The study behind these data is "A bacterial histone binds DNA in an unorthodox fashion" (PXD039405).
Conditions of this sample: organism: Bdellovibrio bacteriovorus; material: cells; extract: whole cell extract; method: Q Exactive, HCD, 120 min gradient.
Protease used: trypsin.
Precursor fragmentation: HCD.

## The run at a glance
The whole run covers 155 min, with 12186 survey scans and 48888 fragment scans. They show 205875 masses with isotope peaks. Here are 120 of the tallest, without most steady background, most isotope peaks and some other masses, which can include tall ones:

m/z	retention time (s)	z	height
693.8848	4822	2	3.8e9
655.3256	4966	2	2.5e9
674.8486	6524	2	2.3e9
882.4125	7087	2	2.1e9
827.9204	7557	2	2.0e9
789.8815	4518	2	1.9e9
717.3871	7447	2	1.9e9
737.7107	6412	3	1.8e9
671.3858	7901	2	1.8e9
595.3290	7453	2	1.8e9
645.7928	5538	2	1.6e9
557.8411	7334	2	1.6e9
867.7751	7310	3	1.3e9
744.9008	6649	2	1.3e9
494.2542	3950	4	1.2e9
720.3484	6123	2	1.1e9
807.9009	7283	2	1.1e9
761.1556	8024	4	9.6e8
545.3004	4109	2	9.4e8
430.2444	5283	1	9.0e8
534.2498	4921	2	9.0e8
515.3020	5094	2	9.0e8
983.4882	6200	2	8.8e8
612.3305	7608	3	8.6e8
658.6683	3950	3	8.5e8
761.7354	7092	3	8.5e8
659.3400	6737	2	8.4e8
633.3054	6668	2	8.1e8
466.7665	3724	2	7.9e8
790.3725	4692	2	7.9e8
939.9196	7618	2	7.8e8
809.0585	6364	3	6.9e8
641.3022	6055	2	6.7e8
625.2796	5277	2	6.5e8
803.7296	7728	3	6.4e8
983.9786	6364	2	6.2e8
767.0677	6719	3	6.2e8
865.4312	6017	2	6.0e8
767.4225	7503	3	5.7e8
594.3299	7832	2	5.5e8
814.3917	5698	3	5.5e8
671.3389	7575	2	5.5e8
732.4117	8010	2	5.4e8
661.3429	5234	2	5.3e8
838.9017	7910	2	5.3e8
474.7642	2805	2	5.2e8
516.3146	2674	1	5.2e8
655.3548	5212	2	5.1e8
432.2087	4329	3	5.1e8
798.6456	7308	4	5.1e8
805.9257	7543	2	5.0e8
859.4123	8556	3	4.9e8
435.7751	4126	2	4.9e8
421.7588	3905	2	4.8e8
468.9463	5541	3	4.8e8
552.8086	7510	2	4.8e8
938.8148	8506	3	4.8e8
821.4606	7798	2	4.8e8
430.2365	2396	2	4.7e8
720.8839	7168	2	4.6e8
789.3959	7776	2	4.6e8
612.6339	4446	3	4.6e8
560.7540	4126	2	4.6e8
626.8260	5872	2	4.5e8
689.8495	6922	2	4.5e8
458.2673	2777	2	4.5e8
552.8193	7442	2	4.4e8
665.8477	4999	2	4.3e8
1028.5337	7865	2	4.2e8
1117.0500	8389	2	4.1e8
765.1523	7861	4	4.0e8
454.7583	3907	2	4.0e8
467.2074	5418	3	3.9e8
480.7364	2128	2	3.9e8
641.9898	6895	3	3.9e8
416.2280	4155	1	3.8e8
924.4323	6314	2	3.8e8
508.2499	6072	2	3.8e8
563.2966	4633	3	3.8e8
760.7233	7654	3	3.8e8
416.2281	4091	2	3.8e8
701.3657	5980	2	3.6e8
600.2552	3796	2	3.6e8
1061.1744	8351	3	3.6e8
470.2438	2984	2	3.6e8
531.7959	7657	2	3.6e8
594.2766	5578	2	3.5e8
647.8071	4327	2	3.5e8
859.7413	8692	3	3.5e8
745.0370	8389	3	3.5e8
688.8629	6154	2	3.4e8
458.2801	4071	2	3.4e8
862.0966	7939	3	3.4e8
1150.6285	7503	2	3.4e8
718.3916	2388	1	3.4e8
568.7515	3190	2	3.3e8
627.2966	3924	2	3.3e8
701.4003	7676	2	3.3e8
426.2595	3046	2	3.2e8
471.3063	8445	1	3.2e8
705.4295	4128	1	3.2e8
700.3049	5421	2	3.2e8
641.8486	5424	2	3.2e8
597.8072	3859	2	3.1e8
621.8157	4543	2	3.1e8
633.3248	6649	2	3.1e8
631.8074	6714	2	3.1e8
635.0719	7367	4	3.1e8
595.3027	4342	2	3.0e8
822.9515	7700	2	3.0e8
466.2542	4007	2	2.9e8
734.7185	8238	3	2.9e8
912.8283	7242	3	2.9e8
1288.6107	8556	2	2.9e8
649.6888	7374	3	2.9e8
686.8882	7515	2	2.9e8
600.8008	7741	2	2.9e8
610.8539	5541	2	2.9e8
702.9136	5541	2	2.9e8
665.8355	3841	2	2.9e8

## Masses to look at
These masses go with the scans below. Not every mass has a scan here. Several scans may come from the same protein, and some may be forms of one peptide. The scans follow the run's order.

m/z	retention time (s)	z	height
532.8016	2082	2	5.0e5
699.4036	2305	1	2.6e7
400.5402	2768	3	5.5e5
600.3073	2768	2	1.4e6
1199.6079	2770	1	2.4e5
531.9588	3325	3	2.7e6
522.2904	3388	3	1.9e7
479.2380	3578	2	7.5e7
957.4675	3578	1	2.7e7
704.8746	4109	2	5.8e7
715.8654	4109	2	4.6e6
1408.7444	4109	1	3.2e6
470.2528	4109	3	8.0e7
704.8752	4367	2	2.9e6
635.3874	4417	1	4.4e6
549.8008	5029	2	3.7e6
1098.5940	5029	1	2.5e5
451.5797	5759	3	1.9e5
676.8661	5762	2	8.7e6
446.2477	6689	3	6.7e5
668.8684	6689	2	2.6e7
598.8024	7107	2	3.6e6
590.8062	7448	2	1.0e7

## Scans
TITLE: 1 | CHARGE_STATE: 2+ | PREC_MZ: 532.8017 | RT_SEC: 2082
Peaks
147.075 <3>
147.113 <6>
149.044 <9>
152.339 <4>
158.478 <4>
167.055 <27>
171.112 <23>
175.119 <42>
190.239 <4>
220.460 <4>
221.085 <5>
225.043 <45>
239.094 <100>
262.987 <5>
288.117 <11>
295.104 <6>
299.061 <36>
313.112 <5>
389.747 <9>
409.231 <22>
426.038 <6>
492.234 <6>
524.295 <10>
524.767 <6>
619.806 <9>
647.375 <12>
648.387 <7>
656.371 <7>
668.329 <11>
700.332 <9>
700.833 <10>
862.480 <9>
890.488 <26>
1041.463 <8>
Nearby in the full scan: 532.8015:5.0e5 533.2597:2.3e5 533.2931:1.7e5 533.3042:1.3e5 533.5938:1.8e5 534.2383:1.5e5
Proposed peptide: TGELVRPHR [highly likely]
Protein: Large ribosomal subunit protein bL32 (rpmF, Q6MLJ4)
Matched peaks: 175.12 is y1 | 890.49 is b8 | 409.23 is y3 | 647.38 is y5-17 | 288.12 is b3 | 524.30 is parent-17^2 | 656.37 is b6

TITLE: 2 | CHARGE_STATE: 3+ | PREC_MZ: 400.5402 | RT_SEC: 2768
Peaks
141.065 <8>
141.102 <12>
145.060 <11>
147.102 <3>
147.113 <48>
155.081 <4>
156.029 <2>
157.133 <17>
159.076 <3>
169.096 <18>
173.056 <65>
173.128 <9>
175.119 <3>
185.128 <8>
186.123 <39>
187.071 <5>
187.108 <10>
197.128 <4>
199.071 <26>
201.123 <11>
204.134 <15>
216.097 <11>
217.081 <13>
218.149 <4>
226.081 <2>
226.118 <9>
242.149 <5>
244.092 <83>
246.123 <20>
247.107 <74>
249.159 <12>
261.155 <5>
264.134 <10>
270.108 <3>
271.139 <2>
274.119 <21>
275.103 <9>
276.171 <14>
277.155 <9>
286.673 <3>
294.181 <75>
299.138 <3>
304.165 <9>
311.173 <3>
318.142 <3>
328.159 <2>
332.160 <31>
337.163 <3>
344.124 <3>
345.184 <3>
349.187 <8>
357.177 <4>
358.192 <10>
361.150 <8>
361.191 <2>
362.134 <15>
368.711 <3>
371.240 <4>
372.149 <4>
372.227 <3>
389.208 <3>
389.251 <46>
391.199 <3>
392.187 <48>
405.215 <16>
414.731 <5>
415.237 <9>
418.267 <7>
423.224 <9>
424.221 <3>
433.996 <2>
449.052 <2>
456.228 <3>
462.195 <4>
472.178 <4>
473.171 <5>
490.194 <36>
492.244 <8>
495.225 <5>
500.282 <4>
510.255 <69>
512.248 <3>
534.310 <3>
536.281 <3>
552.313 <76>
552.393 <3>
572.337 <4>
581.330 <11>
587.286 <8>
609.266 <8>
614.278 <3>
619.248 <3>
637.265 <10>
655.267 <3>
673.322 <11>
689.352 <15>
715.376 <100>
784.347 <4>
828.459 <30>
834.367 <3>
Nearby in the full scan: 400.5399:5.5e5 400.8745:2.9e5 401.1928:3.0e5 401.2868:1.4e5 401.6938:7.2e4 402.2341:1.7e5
Proposed peptide: GADGALYYK(+57.02)GK [about even]; GADGALYYKGK(+57.02) [less likely]
Protein: Large ribosomal subunit protein bL32 (rpmF, Q6MLJ4), if the peptide is right
Matched peaks (best match): 715.38 is y5 | 244.09 is b3 | 552.31 is y4 | 147.11 is y1 | 389.25 is y3 | 186.12 is y2-18 | 828.46 is y6 | 405.22 is internal-GALY | 204.13 is y2 | 216.10 is a3 | 358.19 is y5^2 | 187.11 is y2-17 | 414.73 is y6^2 | 242.15 is internal-GAL | 357.18 is internal-DGAL | 372.15 is b5 | 371.24 is y3-18 | 512.25 is internal-YYK(+57.02) | 536.28 is y9^2 | 372.23 is y3-17 | 226.08 is b3-18

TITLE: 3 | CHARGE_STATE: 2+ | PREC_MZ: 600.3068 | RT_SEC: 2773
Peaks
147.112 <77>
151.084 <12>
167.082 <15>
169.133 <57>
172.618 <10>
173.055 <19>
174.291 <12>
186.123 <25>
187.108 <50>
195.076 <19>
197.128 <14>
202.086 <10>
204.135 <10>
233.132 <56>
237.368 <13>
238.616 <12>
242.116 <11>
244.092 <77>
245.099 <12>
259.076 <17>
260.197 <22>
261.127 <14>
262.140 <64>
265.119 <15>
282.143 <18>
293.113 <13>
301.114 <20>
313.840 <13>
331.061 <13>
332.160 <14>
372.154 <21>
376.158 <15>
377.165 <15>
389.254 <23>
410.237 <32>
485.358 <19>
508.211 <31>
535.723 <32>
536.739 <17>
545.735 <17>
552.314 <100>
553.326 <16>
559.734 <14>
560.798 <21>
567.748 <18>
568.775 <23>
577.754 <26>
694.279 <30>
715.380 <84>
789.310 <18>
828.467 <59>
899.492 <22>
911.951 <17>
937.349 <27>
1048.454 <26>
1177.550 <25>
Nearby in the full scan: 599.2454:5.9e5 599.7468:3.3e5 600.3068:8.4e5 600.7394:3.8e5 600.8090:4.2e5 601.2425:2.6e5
Proposed peptide: GADGALYYK(+57.02)GK [highly likely]; GADGALYYKGK(+57.02) [less likely]
Protein: Large ribosomal subunit protein bL32 (rpmF, Q6MLJ4)
Matched peaks (best match): 552.31 is y4 | 715.38 is y5 | 147.11 is y1 | 244.09 is b3 | 828.47 is y6 | 187.11 is y2-17 | 186.12 is y2-18 | 389.25 is y3 | 899.49 is y7 | 372.15 is b5 | 301.11 is b4 | 204.14 is y2

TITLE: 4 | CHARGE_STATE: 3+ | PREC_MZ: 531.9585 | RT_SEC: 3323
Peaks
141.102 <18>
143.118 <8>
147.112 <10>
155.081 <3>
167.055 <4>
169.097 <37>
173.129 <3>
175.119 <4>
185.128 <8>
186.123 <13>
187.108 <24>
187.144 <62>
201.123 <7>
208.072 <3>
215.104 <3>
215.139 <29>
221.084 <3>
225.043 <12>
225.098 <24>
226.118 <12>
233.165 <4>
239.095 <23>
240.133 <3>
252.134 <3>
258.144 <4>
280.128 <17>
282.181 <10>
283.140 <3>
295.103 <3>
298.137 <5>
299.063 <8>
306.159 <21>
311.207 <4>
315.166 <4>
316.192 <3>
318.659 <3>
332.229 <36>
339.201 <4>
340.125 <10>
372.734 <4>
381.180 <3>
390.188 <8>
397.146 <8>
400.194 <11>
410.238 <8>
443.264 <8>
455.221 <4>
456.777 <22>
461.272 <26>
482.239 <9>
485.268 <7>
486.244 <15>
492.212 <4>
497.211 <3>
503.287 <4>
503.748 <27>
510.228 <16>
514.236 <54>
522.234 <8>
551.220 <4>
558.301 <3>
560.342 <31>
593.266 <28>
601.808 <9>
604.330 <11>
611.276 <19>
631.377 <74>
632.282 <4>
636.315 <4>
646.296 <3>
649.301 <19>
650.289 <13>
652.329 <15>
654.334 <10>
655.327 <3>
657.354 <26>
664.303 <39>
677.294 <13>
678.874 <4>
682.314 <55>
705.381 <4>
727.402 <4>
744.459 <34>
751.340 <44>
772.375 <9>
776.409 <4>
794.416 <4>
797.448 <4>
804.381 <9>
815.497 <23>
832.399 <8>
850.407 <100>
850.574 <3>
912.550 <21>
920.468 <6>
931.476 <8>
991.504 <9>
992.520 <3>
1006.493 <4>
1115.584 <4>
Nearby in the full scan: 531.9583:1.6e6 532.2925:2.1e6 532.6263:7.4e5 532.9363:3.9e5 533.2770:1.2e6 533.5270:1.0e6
Proposed peptide: SHDGLTAPAIAVEKK(+57.02) [about even]; SHDGLTAPAIAVEK(+57.02)K [less likely]
Protein: Large ribosomal subunit protein bL32 (rpmF, Q6MLJ4)
Matched peaks (best match): 850.41 is b9 | 631.38 is y5 | 187.14 is internal-LT-28 | 682.31 is b7 | 664.30 is b7-18 | 169.10 is internal-AP | 332.23 is y2 | 744.46 is y6 | 560.34 is y4 | 215.14 is internal-LT | 593.27 is b6-18 | 461.27 is y3 | 187.11 is y1-17 | 225.10 is b2 | 815.50 is y7 | 456.78 is y8^2 | 912.55 is y8 | 611.28 is b6 | 141.10 is internal-AP-28 | 510.23 is b5 | 186.12 is y1-18 | 340.13 is b3 | 282.18 is internal-PAI | 397.15 is b4 | 185.13 is internal-AI | 832.40 is b9-18 | 443.26 is y3-18 | 390.19 is b8^2 | 258.14 is internal-EK | 372.73 is y6^2 | 1115.58 is b12-18 | 381.18 is b8-18^2 | 240.13 is internal-APA | 316.19 is y5^2

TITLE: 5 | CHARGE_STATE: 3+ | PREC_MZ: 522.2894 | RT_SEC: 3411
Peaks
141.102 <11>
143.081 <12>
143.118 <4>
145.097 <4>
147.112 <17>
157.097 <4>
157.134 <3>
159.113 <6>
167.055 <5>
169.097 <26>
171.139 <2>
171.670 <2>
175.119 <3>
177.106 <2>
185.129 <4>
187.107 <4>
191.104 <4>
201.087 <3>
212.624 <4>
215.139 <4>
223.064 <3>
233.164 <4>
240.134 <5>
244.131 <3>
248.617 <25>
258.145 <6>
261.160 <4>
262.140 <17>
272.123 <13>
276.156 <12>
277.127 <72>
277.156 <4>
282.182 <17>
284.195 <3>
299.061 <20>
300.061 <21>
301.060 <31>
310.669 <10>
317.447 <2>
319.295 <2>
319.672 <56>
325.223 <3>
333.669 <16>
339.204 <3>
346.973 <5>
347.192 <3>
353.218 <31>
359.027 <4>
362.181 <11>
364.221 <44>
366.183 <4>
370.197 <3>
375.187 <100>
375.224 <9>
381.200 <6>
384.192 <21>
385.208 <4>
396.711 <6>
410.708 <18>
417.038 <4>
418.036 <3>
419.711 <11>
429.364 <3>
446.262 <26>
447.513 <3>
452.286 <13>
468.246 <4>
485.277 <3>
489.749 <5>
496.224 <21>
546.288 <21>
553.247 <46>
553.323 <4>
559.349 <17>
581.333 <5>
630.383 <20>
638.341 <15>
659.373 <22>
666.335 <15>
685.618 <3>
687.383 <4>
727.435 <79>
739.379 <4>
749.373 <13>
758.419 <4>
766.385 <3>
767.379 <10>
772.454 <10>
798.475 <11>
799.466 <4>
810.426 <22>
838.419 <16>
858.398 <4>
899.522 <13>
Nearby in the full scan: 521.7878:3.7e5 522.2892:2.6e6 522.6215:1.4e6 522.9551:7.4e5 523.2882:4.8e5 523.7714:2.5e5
Proposed peptide: RSHDGLTAPAIAVEK [highly likely]
Protein: Large ribosomal subunit protein bL32 (rpmF, Q6MLJ4)
Matched peaks: 375.19 is b7-18^2 | 727.44 is y7 | 277.13 is b5^2 | 553.25 is b5 | 364.22 is y7^2 | 353.22 is internal-APAI | 446.26 is y4 | 169.10 is internal-AP | 248.62 is b4^2 | 810.43 is a8 | 496.22 is b4 | 384.19 is b7^2 | 630.38 is y6 | 410.71 is b8-18^2 | 282.18 is internal-PAI | 559.35 is y5 | 147.11 is y1 | 838.42 is b8 | 333.67 is b6^2 | 666.34 is b6 | 638.34 is a6 | 749.37 is b7-18 | 452.29 is internal-PAIAV | 899.52 is y9 | 276.16 is y2 | 141.10 is internal-AP-28 | 419.71 is b8^2 | 798.48 is y8 | 767.38 is b7 | 375.22 is y3 | 381.20 is b3 | 258.15 is y2-18 | 581.33 is internal-PAIAVE | 240.13 is internal-APA | 215.14 is internal-LT | 185.13 is internal-AI | 191.10 is b3^2 | 157.13 is internal-AI-28 | 284.20 is internal-IAV

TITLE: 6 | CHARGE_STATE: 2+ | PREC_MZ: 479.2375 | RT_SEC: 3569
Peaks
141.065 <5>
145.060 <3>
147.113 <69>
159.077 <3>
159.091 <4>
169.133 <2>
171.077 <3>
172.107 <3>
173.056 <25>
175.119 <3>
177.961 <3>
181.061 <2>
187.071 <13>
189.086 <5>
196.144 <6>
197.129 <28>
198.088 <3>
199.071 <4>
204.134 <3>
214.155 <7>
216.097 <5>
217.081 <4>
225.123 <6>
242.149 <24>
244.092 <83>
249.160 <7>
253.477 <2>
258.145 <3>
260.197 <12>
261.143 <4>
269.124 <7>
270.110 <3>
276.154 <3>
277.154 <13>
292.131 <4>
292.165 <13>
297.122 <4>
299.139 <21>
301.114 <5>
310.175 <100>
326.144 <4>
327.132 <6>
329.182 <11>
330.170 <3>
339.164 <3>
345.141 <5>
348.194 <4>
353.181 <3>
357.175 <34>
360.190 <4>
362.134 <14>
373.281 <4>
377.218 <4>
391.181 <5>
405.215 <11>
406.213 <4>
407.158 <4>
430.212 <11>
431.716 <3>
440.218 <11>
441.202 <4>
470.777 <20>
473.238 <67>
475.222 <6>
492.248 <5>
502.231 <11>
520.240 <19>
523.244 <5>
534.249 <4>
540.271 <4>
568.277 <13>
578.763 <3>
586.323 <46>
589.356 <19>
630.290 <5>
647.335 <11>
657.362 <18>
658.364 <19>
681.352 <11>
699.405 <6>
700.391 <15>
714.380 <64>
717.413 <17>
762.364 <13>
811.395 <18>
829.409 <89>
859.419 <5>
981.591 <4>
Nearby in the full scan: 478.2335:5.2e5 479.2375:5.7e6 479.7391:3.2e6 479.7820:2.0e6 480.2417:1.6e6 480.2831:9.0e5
Relative to scan 3, the neutral mass is about 242.14 Da lighter. The peaks in common include scan 3's b3, b4 and y1. Moved by the same mass: that scan's y4 to 310.18 (y2 here), y5 to 473.24 (y3 here), y6 to 586.32 (y4 here), y7 to 657.36 (y5 here).
Proposed peptide: GADGALYYK [almost certain]
Protein: Large ribosomal subunit protein bL32 (rpmF, Q6MLJ4)
Matched peaks: 310.18 is y2 | 829.41 is y7 | 244.09 is b3 | 147.11 is y1 | 473.24 is y3 | 714.38 is y6 | 586.32 is y4 | 357.18 is internal-DGAL | 173.06 is internal-DG | 242.15 is internal-GAL | 299.14 is internal-YY-28 | 657.36 is y5 | 811.40 is y7-18 | 292.17 is y2-18 | 187.07 is internal-AD | 277.15 is internal-LY | 440.22 is internal-LYY | 405.22 is internal-GALY | 329.18 is y5^2 | 249.16 is internal-LY-28 | 327.13 is internal-YY | 630.29 is b7-18 | 216.10 is a3 | 301.11 is b4 | 348.19 is internal-ALY | 159.08 is internal-AD-28 | 145.06 is internal-DG-28

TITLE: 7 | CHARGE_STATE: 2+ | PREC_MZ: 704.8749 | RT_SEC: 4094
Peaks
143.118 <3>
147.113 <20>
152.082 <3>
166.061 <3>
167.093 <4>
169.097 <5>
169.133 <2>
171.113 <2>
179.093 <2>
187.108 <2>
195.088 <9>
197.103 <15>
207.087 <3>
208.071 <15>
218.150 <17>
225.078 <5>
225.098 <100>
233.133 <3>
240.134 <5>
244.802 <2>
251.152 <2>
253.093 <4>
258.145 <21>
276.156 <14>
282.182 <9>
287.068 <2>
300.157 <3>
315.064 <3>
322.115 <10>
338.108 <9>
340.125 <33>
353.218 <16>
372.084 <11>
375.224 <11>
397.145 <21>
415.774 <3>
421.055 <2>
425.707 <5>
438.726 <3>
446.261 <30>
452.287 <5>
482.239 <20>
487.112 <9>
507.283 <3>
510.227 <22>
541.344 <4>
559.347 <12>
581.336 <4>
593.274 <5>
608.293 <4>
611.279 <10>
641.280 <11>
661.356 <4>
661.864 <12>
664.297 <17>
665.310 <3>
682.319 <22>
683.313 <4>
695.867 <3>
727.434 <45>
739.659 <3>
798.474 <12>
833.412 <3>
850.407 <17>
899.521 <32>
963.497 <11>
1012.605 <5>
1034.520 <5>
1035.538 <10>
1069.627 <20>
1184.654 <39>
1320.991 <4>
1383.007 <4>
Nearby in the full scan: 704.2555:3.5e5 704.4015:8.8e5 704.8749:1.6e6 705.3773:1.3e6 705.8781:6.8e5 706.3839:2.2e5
Compared with scan 5, the neutral mass is about 156.11 Da lighter. Recurring here: scan 5's y1, y2, y3, y4, y5, y7, y8 and y9. Moved by the same mass: scan 5's b5 to 397.15 (b4 here), b6 to 510.23 (b5 here), b7 to 611.28 (b6 here), b8 to 682.32 (b7 here).
Proposed peptide: SHDGLTAPAIAVEK [almost certain]
Protein: Large ribosomal subunit protein bL32 (rpmF, Q6MLJ4)
Matched peaks: 225.10 is b2 | 727.43 is y7 | 1184.65 is y12 | 340.13 is b3 | 899.52 is y9 | 446.26 is y4 | 510.23 is b5 | 682.32 is b7 | 258.15 is y2-18 | 397.15 is b4 | 1069.63 is y11 | 147.11 is y1 | 482.24 is a5 | 850.41 is b9 | 353.22 is internal-APAI | 197.10 is a2 | 276.16 is y2 | 798.47 is y8 | 559.35 is y5 | 375.22 is y3 | 963.50 is b10 | 611.28 is b6 | 322.12 is b3-18 | 282.18 is internal-PAI | 1034.52 is b11 | 452.29 is internal-PAIAV | 1012.61 is y10 | 593.27 is b6-18 | 425.71 is b9^2 | 240.13 is internal-APA | 169.10 is internal-AP | 661.36 is y13^2 | 253.09 is internal-HD | 695.87 is parent-18^2 | 300.16 is internal-AVE | 207.09 is b2-18 | 143.12 is internal-GL-28 | 171.11 is internal-GL

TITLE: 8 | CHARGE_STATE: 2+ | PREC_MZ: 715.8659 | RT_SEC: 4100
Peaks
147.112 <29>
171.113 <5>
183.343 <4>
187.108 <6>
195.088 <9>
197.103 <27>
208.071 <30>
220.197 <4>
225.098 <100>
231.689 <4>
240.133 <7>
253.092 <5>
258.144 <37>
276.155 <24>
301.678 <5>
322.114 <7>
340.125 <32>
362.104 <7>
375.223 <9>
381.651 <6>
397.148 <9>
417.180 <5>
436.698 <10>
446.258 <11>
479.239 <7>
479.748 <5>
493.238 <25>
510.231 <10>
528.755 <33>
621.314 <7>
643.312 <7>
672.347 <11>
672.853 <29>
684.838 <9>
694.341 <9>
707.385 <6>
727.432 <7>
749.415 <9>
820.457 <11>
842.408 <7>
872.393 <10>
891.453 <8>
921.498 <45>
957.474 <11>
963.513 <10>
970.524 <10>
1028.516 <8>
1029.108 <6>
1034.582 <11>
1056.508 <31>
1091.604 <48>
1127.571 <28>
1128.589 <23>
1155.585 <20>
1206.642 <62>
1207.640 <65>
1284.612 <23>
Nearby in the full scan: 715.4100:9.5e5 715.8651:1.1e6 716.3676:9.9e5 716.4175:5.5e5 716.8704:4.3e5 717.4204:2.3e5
Proposed peptide: unidentified

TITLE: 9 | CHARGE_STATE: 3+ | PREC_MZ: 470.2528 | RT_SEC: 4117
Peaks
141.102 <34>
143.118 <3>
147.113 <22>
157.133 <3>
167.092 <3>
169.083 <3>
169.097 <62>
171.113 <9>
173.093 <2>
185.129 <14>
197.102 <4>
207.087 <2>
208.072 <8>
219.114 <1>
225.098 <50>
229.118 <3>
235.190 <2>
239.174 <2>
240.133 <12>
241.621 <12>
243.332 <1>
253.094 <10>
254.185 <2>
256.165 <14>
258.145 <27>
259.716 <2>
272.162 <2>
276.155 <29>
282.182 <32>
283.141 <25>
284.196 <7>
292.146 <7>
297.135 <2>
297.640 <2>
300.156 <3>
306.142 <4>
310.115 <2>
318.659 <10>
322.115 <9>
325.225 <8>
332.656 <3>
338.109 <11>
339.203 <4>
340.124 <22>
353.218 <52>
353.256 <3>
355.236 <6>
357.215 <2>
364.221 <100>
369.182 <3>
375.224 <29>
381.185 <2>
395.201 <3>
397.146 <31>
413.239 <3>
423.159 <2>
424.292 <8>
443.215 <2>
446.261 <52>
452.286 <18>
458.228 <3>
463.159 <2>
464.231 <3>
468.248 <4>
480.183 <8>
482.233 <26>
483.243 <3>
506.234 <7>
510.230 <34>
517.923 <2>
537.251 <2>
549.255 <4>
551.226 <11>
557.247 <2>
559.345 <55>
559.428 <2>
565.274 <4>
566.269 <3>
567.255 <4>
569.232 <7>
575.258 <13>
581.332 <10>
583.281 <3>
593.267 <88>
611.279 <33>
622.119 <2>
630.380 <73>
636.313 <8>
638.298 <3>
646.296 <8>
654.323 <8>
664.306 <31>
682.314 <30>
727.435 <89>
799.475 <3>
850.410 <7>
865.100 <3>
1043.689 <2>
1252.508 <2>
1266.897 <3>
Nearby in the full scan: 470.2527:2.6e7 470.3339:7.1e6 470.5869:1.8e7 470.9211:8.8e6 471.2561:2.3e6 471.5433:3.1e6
Same neutral mass as scan 7, in a different charge state and at about the same time. The peaks in common include that scan's b7, b9, y1, y2, y3, y4, y5 and y7.
Proposed peptide: SHDGLTAPAIAVEK [almost certain]
Protein: Large ribosomal subunit protein bL32 (rpmF, Q6MLJ4)
Matched peaks: 364.22 is y7^2 | 727.44 is y7 | 593.27 is b6-18 | 630.38 is y6 | 169.10 is internal-AP | 559.35 is y5 | 446.26 is y4 | 353.22 is internal-APAI | 225.10 is b2 | 141.10 is internal-AP-28 | 510.23 is b5 | 611.28 is b6 | 282.18 is internal-PAI | 664.31 is b7-18 | 397.15 is b4 | 682.31 is b7 | 276.16 is y2 | 375.22 is y3 | 258.15 is y2-18 | 482.23 is a5 | 340.12 is b3 | 147.11 is y1 | 452.29 is internal-PAIAV | 256.17 is internal-AIA | 185.13 is internal-AI | 240.13 is internal-APA | 581.33 is internal-PAIAVE | 253.09 is internal-HD | 322.12 is b3-18 | 171.11 is internal-GL | 654.32 is a7 | 284.20 is internal-IAV | 850.41 is b9 | 355.24 is internal-AIAV | 197.10 is a2 | 306.14 is b6^2 | 413.24 is internal-IAVE | 229.12 is internal-VE | 157.13 is internal-AI-28 | 143.12 is internal-GL-28 | 300.16 is internal-AVE | 583.28 is a6 | 332.66 is b7-18^2 | 357.22 is y3-18 | 310.12 is internal-HDG | 381.19 is b8-18^2 | 297.14 is b6-18^2 | 207.09 is b2-18 | 272.16 is internal-GLT | 173.09 is internal-TA

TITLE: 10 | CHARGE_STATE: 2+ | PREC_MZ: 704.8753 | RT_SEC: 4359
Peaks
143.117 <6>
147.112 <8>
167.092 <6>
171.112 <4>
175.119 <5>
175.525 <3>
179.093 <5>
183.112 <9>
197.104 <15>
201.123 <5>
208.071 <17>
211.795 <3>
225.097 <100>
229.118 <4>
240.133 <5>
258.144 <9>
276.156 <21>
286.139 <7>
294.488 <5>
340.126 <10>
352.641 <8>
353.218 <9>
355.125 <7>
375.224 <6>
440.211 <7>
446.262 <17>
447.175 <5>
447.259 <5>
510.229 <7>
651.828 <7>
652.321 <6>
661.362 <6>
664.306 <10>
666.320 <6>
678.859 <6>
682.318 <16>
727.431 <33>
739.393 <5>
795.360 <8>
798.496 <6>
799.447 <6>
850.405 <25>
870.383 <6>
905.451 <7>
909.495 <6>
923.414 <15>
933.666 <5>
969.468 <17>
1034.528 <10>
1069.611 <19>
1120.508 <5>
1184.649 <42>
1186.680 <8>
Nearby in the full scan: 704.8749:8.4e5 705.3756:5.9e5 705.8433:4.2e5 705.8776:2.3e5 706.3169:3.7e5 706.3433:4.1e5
Same neutral mass as scan 9, at another charge, but 4 min later. Shared peaks include scan 9's b5, b7, b9, y1, y2, y3, y4 and y7.
Proposed peptide: SHDGLTAPAIAVEK [almost certain]
Protein: Large ribosomal subunit protein bL32 (rpmF, Q6MLJ4)
Matched peaks: 225.10 is b2 | 1184.65 is y12 | 727.43 is y7 | 850.41 is b9 | 276.16 is y2 | 1069.61 is y11 | 446.26 is y4 | 682.32 is b7 | 197.10 is a2 | 340.13 is b3 | 664.31 is b7-18 | 1034.53 is b11 | 353.22 is internal-APAI | 258.14 is y2-18 | 147.11 is y1 | 286.14 is internal-DGL | 510.23 is b5 | 143.12 is internal-GL-28 | 661.36 is y13^2 | 375.22 is y3 | 201.12 is internal-VE-28 | 240.13 is internal-APA | 229.12 is internal-VE | 171.11 is internal-GL

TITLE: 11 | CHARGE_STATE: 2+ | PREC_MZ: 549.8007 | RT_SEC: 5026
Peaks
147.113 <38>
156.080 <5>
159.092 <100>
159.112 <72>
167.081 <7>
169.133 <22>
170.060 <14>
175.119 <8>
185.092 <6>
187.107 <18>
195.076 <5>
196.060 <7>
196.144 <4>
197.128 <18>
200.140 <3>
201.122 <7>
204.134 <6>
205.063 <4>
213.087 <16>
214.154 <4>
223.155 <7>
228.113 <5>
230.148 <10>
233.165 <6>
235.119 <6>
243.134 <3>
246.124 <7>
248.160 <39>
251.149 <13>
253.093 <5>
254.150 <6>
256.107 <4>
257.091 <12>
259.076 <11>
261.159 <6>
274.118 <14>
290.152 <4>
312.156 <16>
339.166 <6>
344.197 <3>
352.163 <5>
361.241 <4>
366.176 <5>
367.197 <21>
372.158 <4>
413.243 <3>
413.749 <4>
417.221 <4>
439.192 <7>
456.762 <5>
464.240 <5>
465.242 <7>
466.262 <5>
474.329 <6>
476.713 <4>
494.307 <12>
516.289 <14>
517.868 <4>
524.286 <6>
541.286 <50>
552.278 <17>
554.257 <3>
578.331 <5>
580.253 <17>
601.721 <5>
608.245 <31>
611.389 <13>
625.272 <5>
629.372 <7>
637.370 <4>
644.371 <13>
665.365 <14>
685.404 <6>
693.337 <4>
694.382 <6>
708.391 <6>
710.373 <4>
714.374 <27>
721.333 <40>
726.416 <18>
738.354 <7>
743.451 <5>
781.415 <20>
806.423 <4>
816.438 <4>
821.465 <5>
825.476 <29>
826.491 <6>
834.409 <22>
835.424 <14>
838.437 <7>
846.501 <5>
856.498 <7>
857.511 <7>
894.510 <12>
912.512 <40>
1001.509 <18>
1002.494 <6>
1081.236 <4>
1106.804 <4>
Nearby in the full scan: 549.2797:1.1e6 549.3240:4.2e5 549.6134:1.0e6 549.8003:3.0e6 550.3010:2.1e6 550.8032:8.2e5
Proposed peptide: WSVDHLITK [almost certain]
Protein: DoxD-like family protein (doxD, Q6MPS7)
Matched peaks: 159.09 is immonium W | 541.29 is parent-17^2 | 912.51 is y8 | 248.16 is y2 | 147.11 is y1 | 825.48 is y7 | 726.42 is y6 | 274.12 is b2 | 611.39 is y5 | 894.51 is y8-18 | 230.15 is y2-18 | 439.19 is internal-SVDH | 246.12 is a2 | 738.35 is b6 | 465.24 is internal-VDHL | 474.33 is y4 | 708.39 is y6-18 | 352.16 is internal-VDH | 625.27 is b5 | 366.18 is internal-DHL | 456.76 is y8^2 | 256.11 is b2-18 | 417.22 is b7-18^2 | 361.24 is y3 | 413.24 is y7^2

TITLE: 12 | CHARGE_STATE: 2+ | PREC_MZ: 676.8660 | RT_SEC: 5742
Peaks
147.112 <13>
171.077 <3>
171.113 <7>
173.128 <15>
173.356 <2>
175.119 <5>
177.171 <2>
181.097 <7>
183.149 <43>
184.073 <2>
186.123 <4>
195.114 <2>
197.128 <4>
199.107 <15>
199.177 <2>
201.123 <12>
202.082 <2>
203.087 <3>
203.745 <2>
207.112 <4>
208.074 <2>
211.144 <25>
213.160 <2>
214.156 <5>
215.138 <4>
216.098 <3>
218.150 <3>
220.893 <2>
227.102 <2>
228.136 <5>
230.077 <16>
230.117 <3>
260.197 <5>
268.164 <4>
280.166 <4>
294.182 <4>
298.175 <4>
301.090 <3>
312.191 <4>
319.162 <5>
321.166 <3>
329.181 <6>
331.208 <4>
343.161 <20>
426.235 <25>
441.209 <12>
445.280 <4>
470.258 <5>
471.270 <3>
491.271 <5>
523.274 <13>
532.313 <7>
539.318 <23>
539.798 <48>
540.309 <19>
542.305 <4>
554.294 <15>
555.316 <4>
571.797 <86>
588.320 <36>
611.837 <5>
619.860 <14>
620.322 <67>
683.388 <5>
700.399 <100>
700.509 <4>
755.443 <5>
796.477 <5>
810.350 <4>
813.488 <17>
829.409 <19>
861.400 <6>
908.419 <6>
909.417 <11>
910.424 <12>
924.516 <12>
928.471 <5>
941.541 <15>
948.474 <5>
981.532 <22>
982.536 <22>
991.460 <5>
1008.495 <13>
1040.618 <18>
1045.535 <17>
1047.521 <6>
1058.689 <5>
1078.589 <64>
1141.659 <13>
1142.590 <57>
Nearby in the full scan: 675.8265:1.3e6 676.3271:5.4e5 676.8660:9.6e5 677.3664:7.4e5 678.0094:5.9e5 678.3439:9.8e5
Proposed peptide: IPPPEM(+15.99)LVEGVR [highly likely]
Protein: DoxD-like family protein (doxD, Q6MPS7)
Matched peaks: 571.80 is y10^2 | 620.32 is y11^2 | 1078.59 is y10-64 | 1142.59 is y10 | 539.80 is y10-64^2 | 183.15 is a2 | 588.32 is y11-64^2 | 211.14 is b2 | 982.54 is y9-64 M+1 | 981.53 is y9-64 | 1045.54 is y9 | 523.27 is y9^2 | 175.12 is y1 | 755.44 is y7-64 | 491.27 is y9-64^2 | 948.47 is y8 | 331.21 is y3
Likely also present: IPTVQIPASGQLK (2+), giving 147.11 is y1 | 260.20 is y2 | 312.19 is b3 | 445.28 is y4 | 539.32 is b5 | 700.40 is y7 | 813.49 is y8 | 941.54 is y9 | 1141.66 is y11

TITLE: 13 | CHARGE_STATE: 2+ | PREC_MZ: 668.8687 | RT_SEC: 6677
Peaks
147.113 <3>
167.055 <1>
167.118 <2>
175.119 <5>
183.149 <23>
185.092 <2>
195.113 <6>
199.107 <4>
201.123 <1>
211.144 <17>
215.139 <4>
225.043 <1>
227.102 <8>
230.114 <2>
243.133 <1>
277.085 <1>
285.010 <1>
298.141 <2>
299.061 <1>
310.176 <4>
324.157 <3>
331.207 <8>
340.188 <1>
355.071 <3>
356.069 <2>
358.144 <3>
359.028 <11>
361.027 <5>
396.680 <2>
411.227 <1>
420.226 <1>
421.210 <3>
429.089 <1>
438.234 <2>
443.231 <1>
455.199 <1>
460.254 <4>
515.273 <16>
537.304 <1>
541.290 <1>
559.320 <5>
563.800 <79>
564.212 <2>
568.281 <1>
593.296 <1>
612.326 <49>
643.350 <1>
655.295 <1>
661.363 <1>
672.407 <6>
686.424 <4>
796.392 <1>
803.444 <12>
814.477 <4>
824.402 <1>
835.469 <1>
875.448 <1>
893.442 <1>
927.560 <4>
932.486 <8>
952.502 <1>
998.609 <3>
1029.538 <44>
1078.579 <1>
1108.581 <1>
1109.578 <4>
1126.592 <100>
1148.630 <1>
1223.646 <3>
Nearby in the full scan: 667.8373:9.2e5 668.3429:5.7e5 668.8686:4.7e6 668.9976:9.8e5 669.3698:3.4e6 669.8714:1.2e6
Relative to scan 12, the neutral mass is about 15.99 Da lighter. The peaks in common include scan 12's b2, y1 and y3. Moved by the same mass, divided by the ion's charge: that scan's y8 to 932.49, y9 to 1029.54, y9^2 to 515.27, y10 to 1126.59, y10^2 to 563.80.
Proposed peptide: IPPPEMLVEGVR [almost certain]
Protein: DoxD-like family protein (doxD, Q6MPS7)
Matched peaks: 1126.59 is y10 | 563.80 is y10^2 | 612.33 is y11^2 | 1029.54 is y9 | 183.15 is a2 | 211.14 is b2 | 515.27 is y9^2 | 803.44 is y7 | 331.21 is y3 | 227.10 is internal-PE | 932.49 is y8 | 672.41 is y6 | 195.11 is internal-PP | 175.12 is y1 | 559.32 is y5 | 199.11 is internal-PE-28 | 460.25 is y4 | 1223.65 is y11 | 358.14 is internal-PEM | 421.21 is internal-PPPE | 324.16 is internal-PPE | 167.12 is internal-PP-28 | 455.20 is internal-PPEM | 568.28 is internal-PPEML | 1108.58 is y10-18
Likely also present: M(+15.99)EELEAHAIENAIVQYK (3+), giving 147.11 is y1 | 277.09 is b2 | 310.18 is y2 | 438.23 is y3 | 537.30 is y4 | 835.47 is y7 | 1148.63 is y10

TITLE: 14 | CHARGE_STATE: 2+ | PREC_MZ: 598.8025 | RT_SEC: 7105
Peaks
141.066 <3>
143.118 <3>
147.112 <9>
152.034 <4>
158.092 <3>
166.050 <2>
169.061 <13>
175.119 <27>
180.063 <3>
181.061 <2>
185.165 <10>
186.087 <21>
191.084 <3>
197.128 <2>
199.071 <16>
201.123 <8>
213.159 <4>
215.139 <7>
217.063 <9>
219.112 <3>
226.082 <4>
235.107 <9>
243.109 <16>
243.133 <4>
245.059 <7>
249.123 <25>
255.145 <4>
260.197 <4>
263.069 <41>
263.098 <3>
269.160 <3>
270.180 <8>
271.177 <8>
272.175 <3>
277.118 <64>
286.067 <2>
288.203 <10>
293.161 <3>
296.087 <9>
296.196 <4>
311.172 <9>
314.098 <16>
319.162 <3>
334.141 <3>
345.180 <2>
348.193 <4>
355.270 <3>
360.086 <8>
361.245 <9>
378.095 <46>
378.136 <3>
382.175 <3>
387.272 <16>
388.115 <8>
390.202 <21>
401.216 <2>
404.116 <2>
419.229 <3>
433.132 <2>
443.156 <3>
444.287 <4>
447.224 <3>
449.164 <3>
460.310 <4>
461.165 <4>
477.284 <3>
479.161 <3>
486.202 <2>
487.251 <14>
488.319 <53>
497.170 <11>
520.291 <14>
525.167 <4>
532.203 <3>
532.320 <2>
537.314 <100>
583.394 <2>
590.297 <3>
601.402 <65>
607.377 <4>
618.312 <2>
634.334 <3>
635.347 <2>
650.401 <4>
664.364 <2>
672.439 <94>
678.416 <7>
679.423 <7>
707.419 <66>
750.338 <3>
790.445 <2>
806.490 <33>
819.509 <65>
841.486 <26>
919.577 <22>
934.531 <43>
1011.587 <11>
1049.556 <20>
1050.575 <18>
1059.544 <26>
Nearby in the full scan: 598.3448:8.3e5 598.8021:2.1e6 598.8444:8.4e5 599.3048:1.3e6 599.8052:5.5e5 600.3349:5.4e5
Proposed peptide: M(+15.99)DDFALTVLR [almost certain]
Protein: DoxD-like family protein (doxD, Q6MPS7)
Matched peaks: 672.44 is y6 | 601.40 is y5 | 819.51 is y7 | 488.32 is y4 | 378.10 is b3 | 934.53 is y8 | 263.07 is b2 | 175.12 is y1 | 1049.56 is y9 | 314.10 is b3-64 | 387.27 is y3 | 199.07 is b2-64 | 497.17 is a4 | 288.20 is y2 | 360.09 is b3-18 | 271.18 is y2-17 | 245.06 is b2-18 | 525.17 is b4 | 461.17 is b4-64 | 334.14 is internal-DFA | 158.09 is y1-17 | 447.22 is internal-DFAL | 532.20 is b5-64 | 449.16 is internal-DDFA | 583.39 is y5-18
Likely also present: FELVGIPPAPR (2+), giving 277.12 is b2 | 390.20 is b3 | 537.31 is y5 | 650.40 is y6 | 707.42 is y7 | 806.49 is y8 | 919.58 is y9

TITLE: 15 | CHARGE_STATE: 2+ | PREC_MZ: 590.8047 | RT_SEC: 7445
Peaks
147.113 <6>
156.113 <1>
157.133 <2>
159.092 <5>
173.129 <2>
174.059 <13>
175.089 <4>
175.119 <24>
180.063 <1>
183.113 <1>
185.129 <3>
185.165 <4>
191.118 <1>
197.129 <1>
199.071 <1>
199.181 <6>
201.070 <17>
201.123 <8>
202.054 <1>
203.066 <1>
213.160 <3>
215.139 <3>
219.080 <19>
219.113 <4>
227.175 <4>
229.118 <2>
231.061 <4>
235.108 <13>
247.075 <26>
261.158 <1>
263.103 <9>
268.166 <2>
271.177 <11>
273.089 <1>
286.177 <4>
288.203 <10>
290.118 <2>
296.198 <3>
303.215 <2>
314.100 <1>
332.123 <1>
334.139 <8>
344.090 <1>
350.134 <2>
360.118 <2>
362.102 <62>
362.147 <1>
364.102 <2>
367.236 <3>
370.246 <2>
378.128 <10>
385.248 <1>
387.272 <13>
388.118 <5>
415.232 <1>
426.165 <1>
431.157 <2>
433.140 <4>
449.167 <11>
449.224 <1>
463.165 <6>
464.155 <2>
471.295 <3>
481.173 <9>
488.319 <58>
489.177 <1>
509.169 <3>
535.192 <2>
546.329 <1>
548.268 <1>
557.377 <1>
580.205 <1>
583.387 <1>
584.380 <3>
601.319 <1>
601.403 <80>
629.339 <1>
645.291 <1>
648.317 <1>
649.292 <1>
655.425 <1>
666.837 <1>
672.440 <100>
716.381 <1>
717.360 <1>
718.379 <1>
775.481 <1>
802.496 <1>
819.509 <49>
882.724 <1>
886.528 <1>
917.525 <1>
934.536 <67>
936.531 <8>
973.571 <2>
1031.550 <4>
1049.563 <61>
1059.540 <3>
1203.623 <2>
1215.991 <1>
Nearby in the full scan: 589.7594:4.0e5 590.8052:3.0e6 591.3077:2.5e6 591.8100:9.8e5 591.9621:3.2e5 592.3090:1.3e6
Against scan 14, the neutral mass is about 16.00 Da lighter. The peaks in common include that scan's y2, y3, y4, y5, y6, y7, y8 and y9. Moved by the same mass: that scan's b2 to 247.08, b3 to 362.10, b4 to 509.17.
Proposed peptide: MDDFALTVLR [almost certain]
Protein: DoxD-like family protein (doxD, Q6MPS7)
Matched peaks: 672.44 is y6 | 601.40 is y5 | 934.54 is y8 | 362.10 is b3 | 1049.56 is y9 | 488.32 is y4 | 819.51 is y7 | 247.08 is b2 | 175.12 is y1 | 219.08 is a2 | 235.11 is internal-DF-28 | 387.27 is y3 | 271.18 is y2-17 | 449.17 is internal-DDFA | 378.13 is internal-DDF | 288.20 is y2 | 263.10 is internal-DF | 481.17 is a4 | 334.14 is internal-DFA | 201.12 is internal-TV | 231.06 is internal-DD | 219.11 is internal-FA | 1031.55 is y9-18 | 286.18 is internal-ALT | 185.17 is internal-VL-28 | 584.38 is y5-17 | 471.30 is y4-17 | 213.16 is internal-VL | 185.13 is internal-AL | 215.14 is internal-LT | 509.17 is b4 | 268.17 is internal-ALT-18 | 173.13 is internal-TV-28 | 157.13 is internal-AL-28 | 370.25 is y3-17 | 344.09 is b3-18 | 197.13 is internal-LT-18 | 191.12 is internal-FA-28 | 583.39 is y5-18 | 183.11 is internal-TV-18 | 580.21 is b5 | 203.07 is internal-DD-28

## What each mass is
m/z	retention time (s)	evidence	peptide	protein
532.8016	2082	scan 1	TGELVRPHR	rpmF
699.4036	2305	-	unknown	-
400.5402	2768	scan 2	GADGALYYK(+57.02)GK (uncertain)	rpmF, if the peptide is right
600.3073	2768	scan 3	GADGALYYK(+57.02)GK (site uncertain)	rpmF
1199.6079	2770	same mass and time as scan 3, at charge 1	GADGALYYK(+57.02)GK (site uncertain)	rpmF
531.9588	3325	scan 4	SHDGLTAPAIAVEKK(+57.02) (site uncertain)	rpmF
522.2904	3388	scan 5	RSHDGLTAPAIAVEK	rpmF
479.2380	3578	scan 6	GADGALYYK	rpmF
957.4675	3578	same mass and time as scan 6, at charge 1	GADGALYYK	rpmF
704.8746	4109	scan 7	SHDGLTAPAIAVEK	rpmF
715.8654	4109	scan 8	unknown	-
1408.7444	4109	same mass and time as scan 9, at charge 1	SHDGLTAPAIAVEK	rpmF
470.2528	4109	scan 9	SHDGLTAPAIAVEK	rpmF
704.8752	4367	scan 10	SHDGLTAPAIAVEK	rpmF
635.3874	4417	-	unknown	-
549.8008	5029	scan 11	WSVDHLITK	doxD
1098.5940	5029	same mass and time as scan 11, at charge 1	WSVDHLITK	doxD
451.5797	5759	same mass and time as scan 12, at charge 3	IPPPEM(+15.99)LVEGVR	doxD
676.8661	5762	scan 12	IPPPEM(+15.99)LVEGVR	doxD
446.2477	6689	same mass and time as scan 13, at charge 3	IPPPEMLVEGVR	doxD
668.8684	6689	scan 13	IPPPEMLVEGVR	doxD
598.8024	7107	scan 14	M(+15.99)DDFALTVLR	doxD
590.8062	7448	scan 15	MDDFALTVLR	doxD

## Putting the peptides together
- Scans 1, 3, 4, 5, 6, 7, 9 and 10: 6 peptides of Large ribosomal subunit protein bL32 (rpmF, Q6MLJ4). These scans cover residues 17-41 and 45-55 of its 61 residues. Scan 2 may belong here too.
- Scans 11, 12, 13, 14 and 15: 3 peptides of DoxD-like family protein (doxD, Q6MPS7). These scans cover residues 28-37, 53-64 and 143-151 of its 153 residues.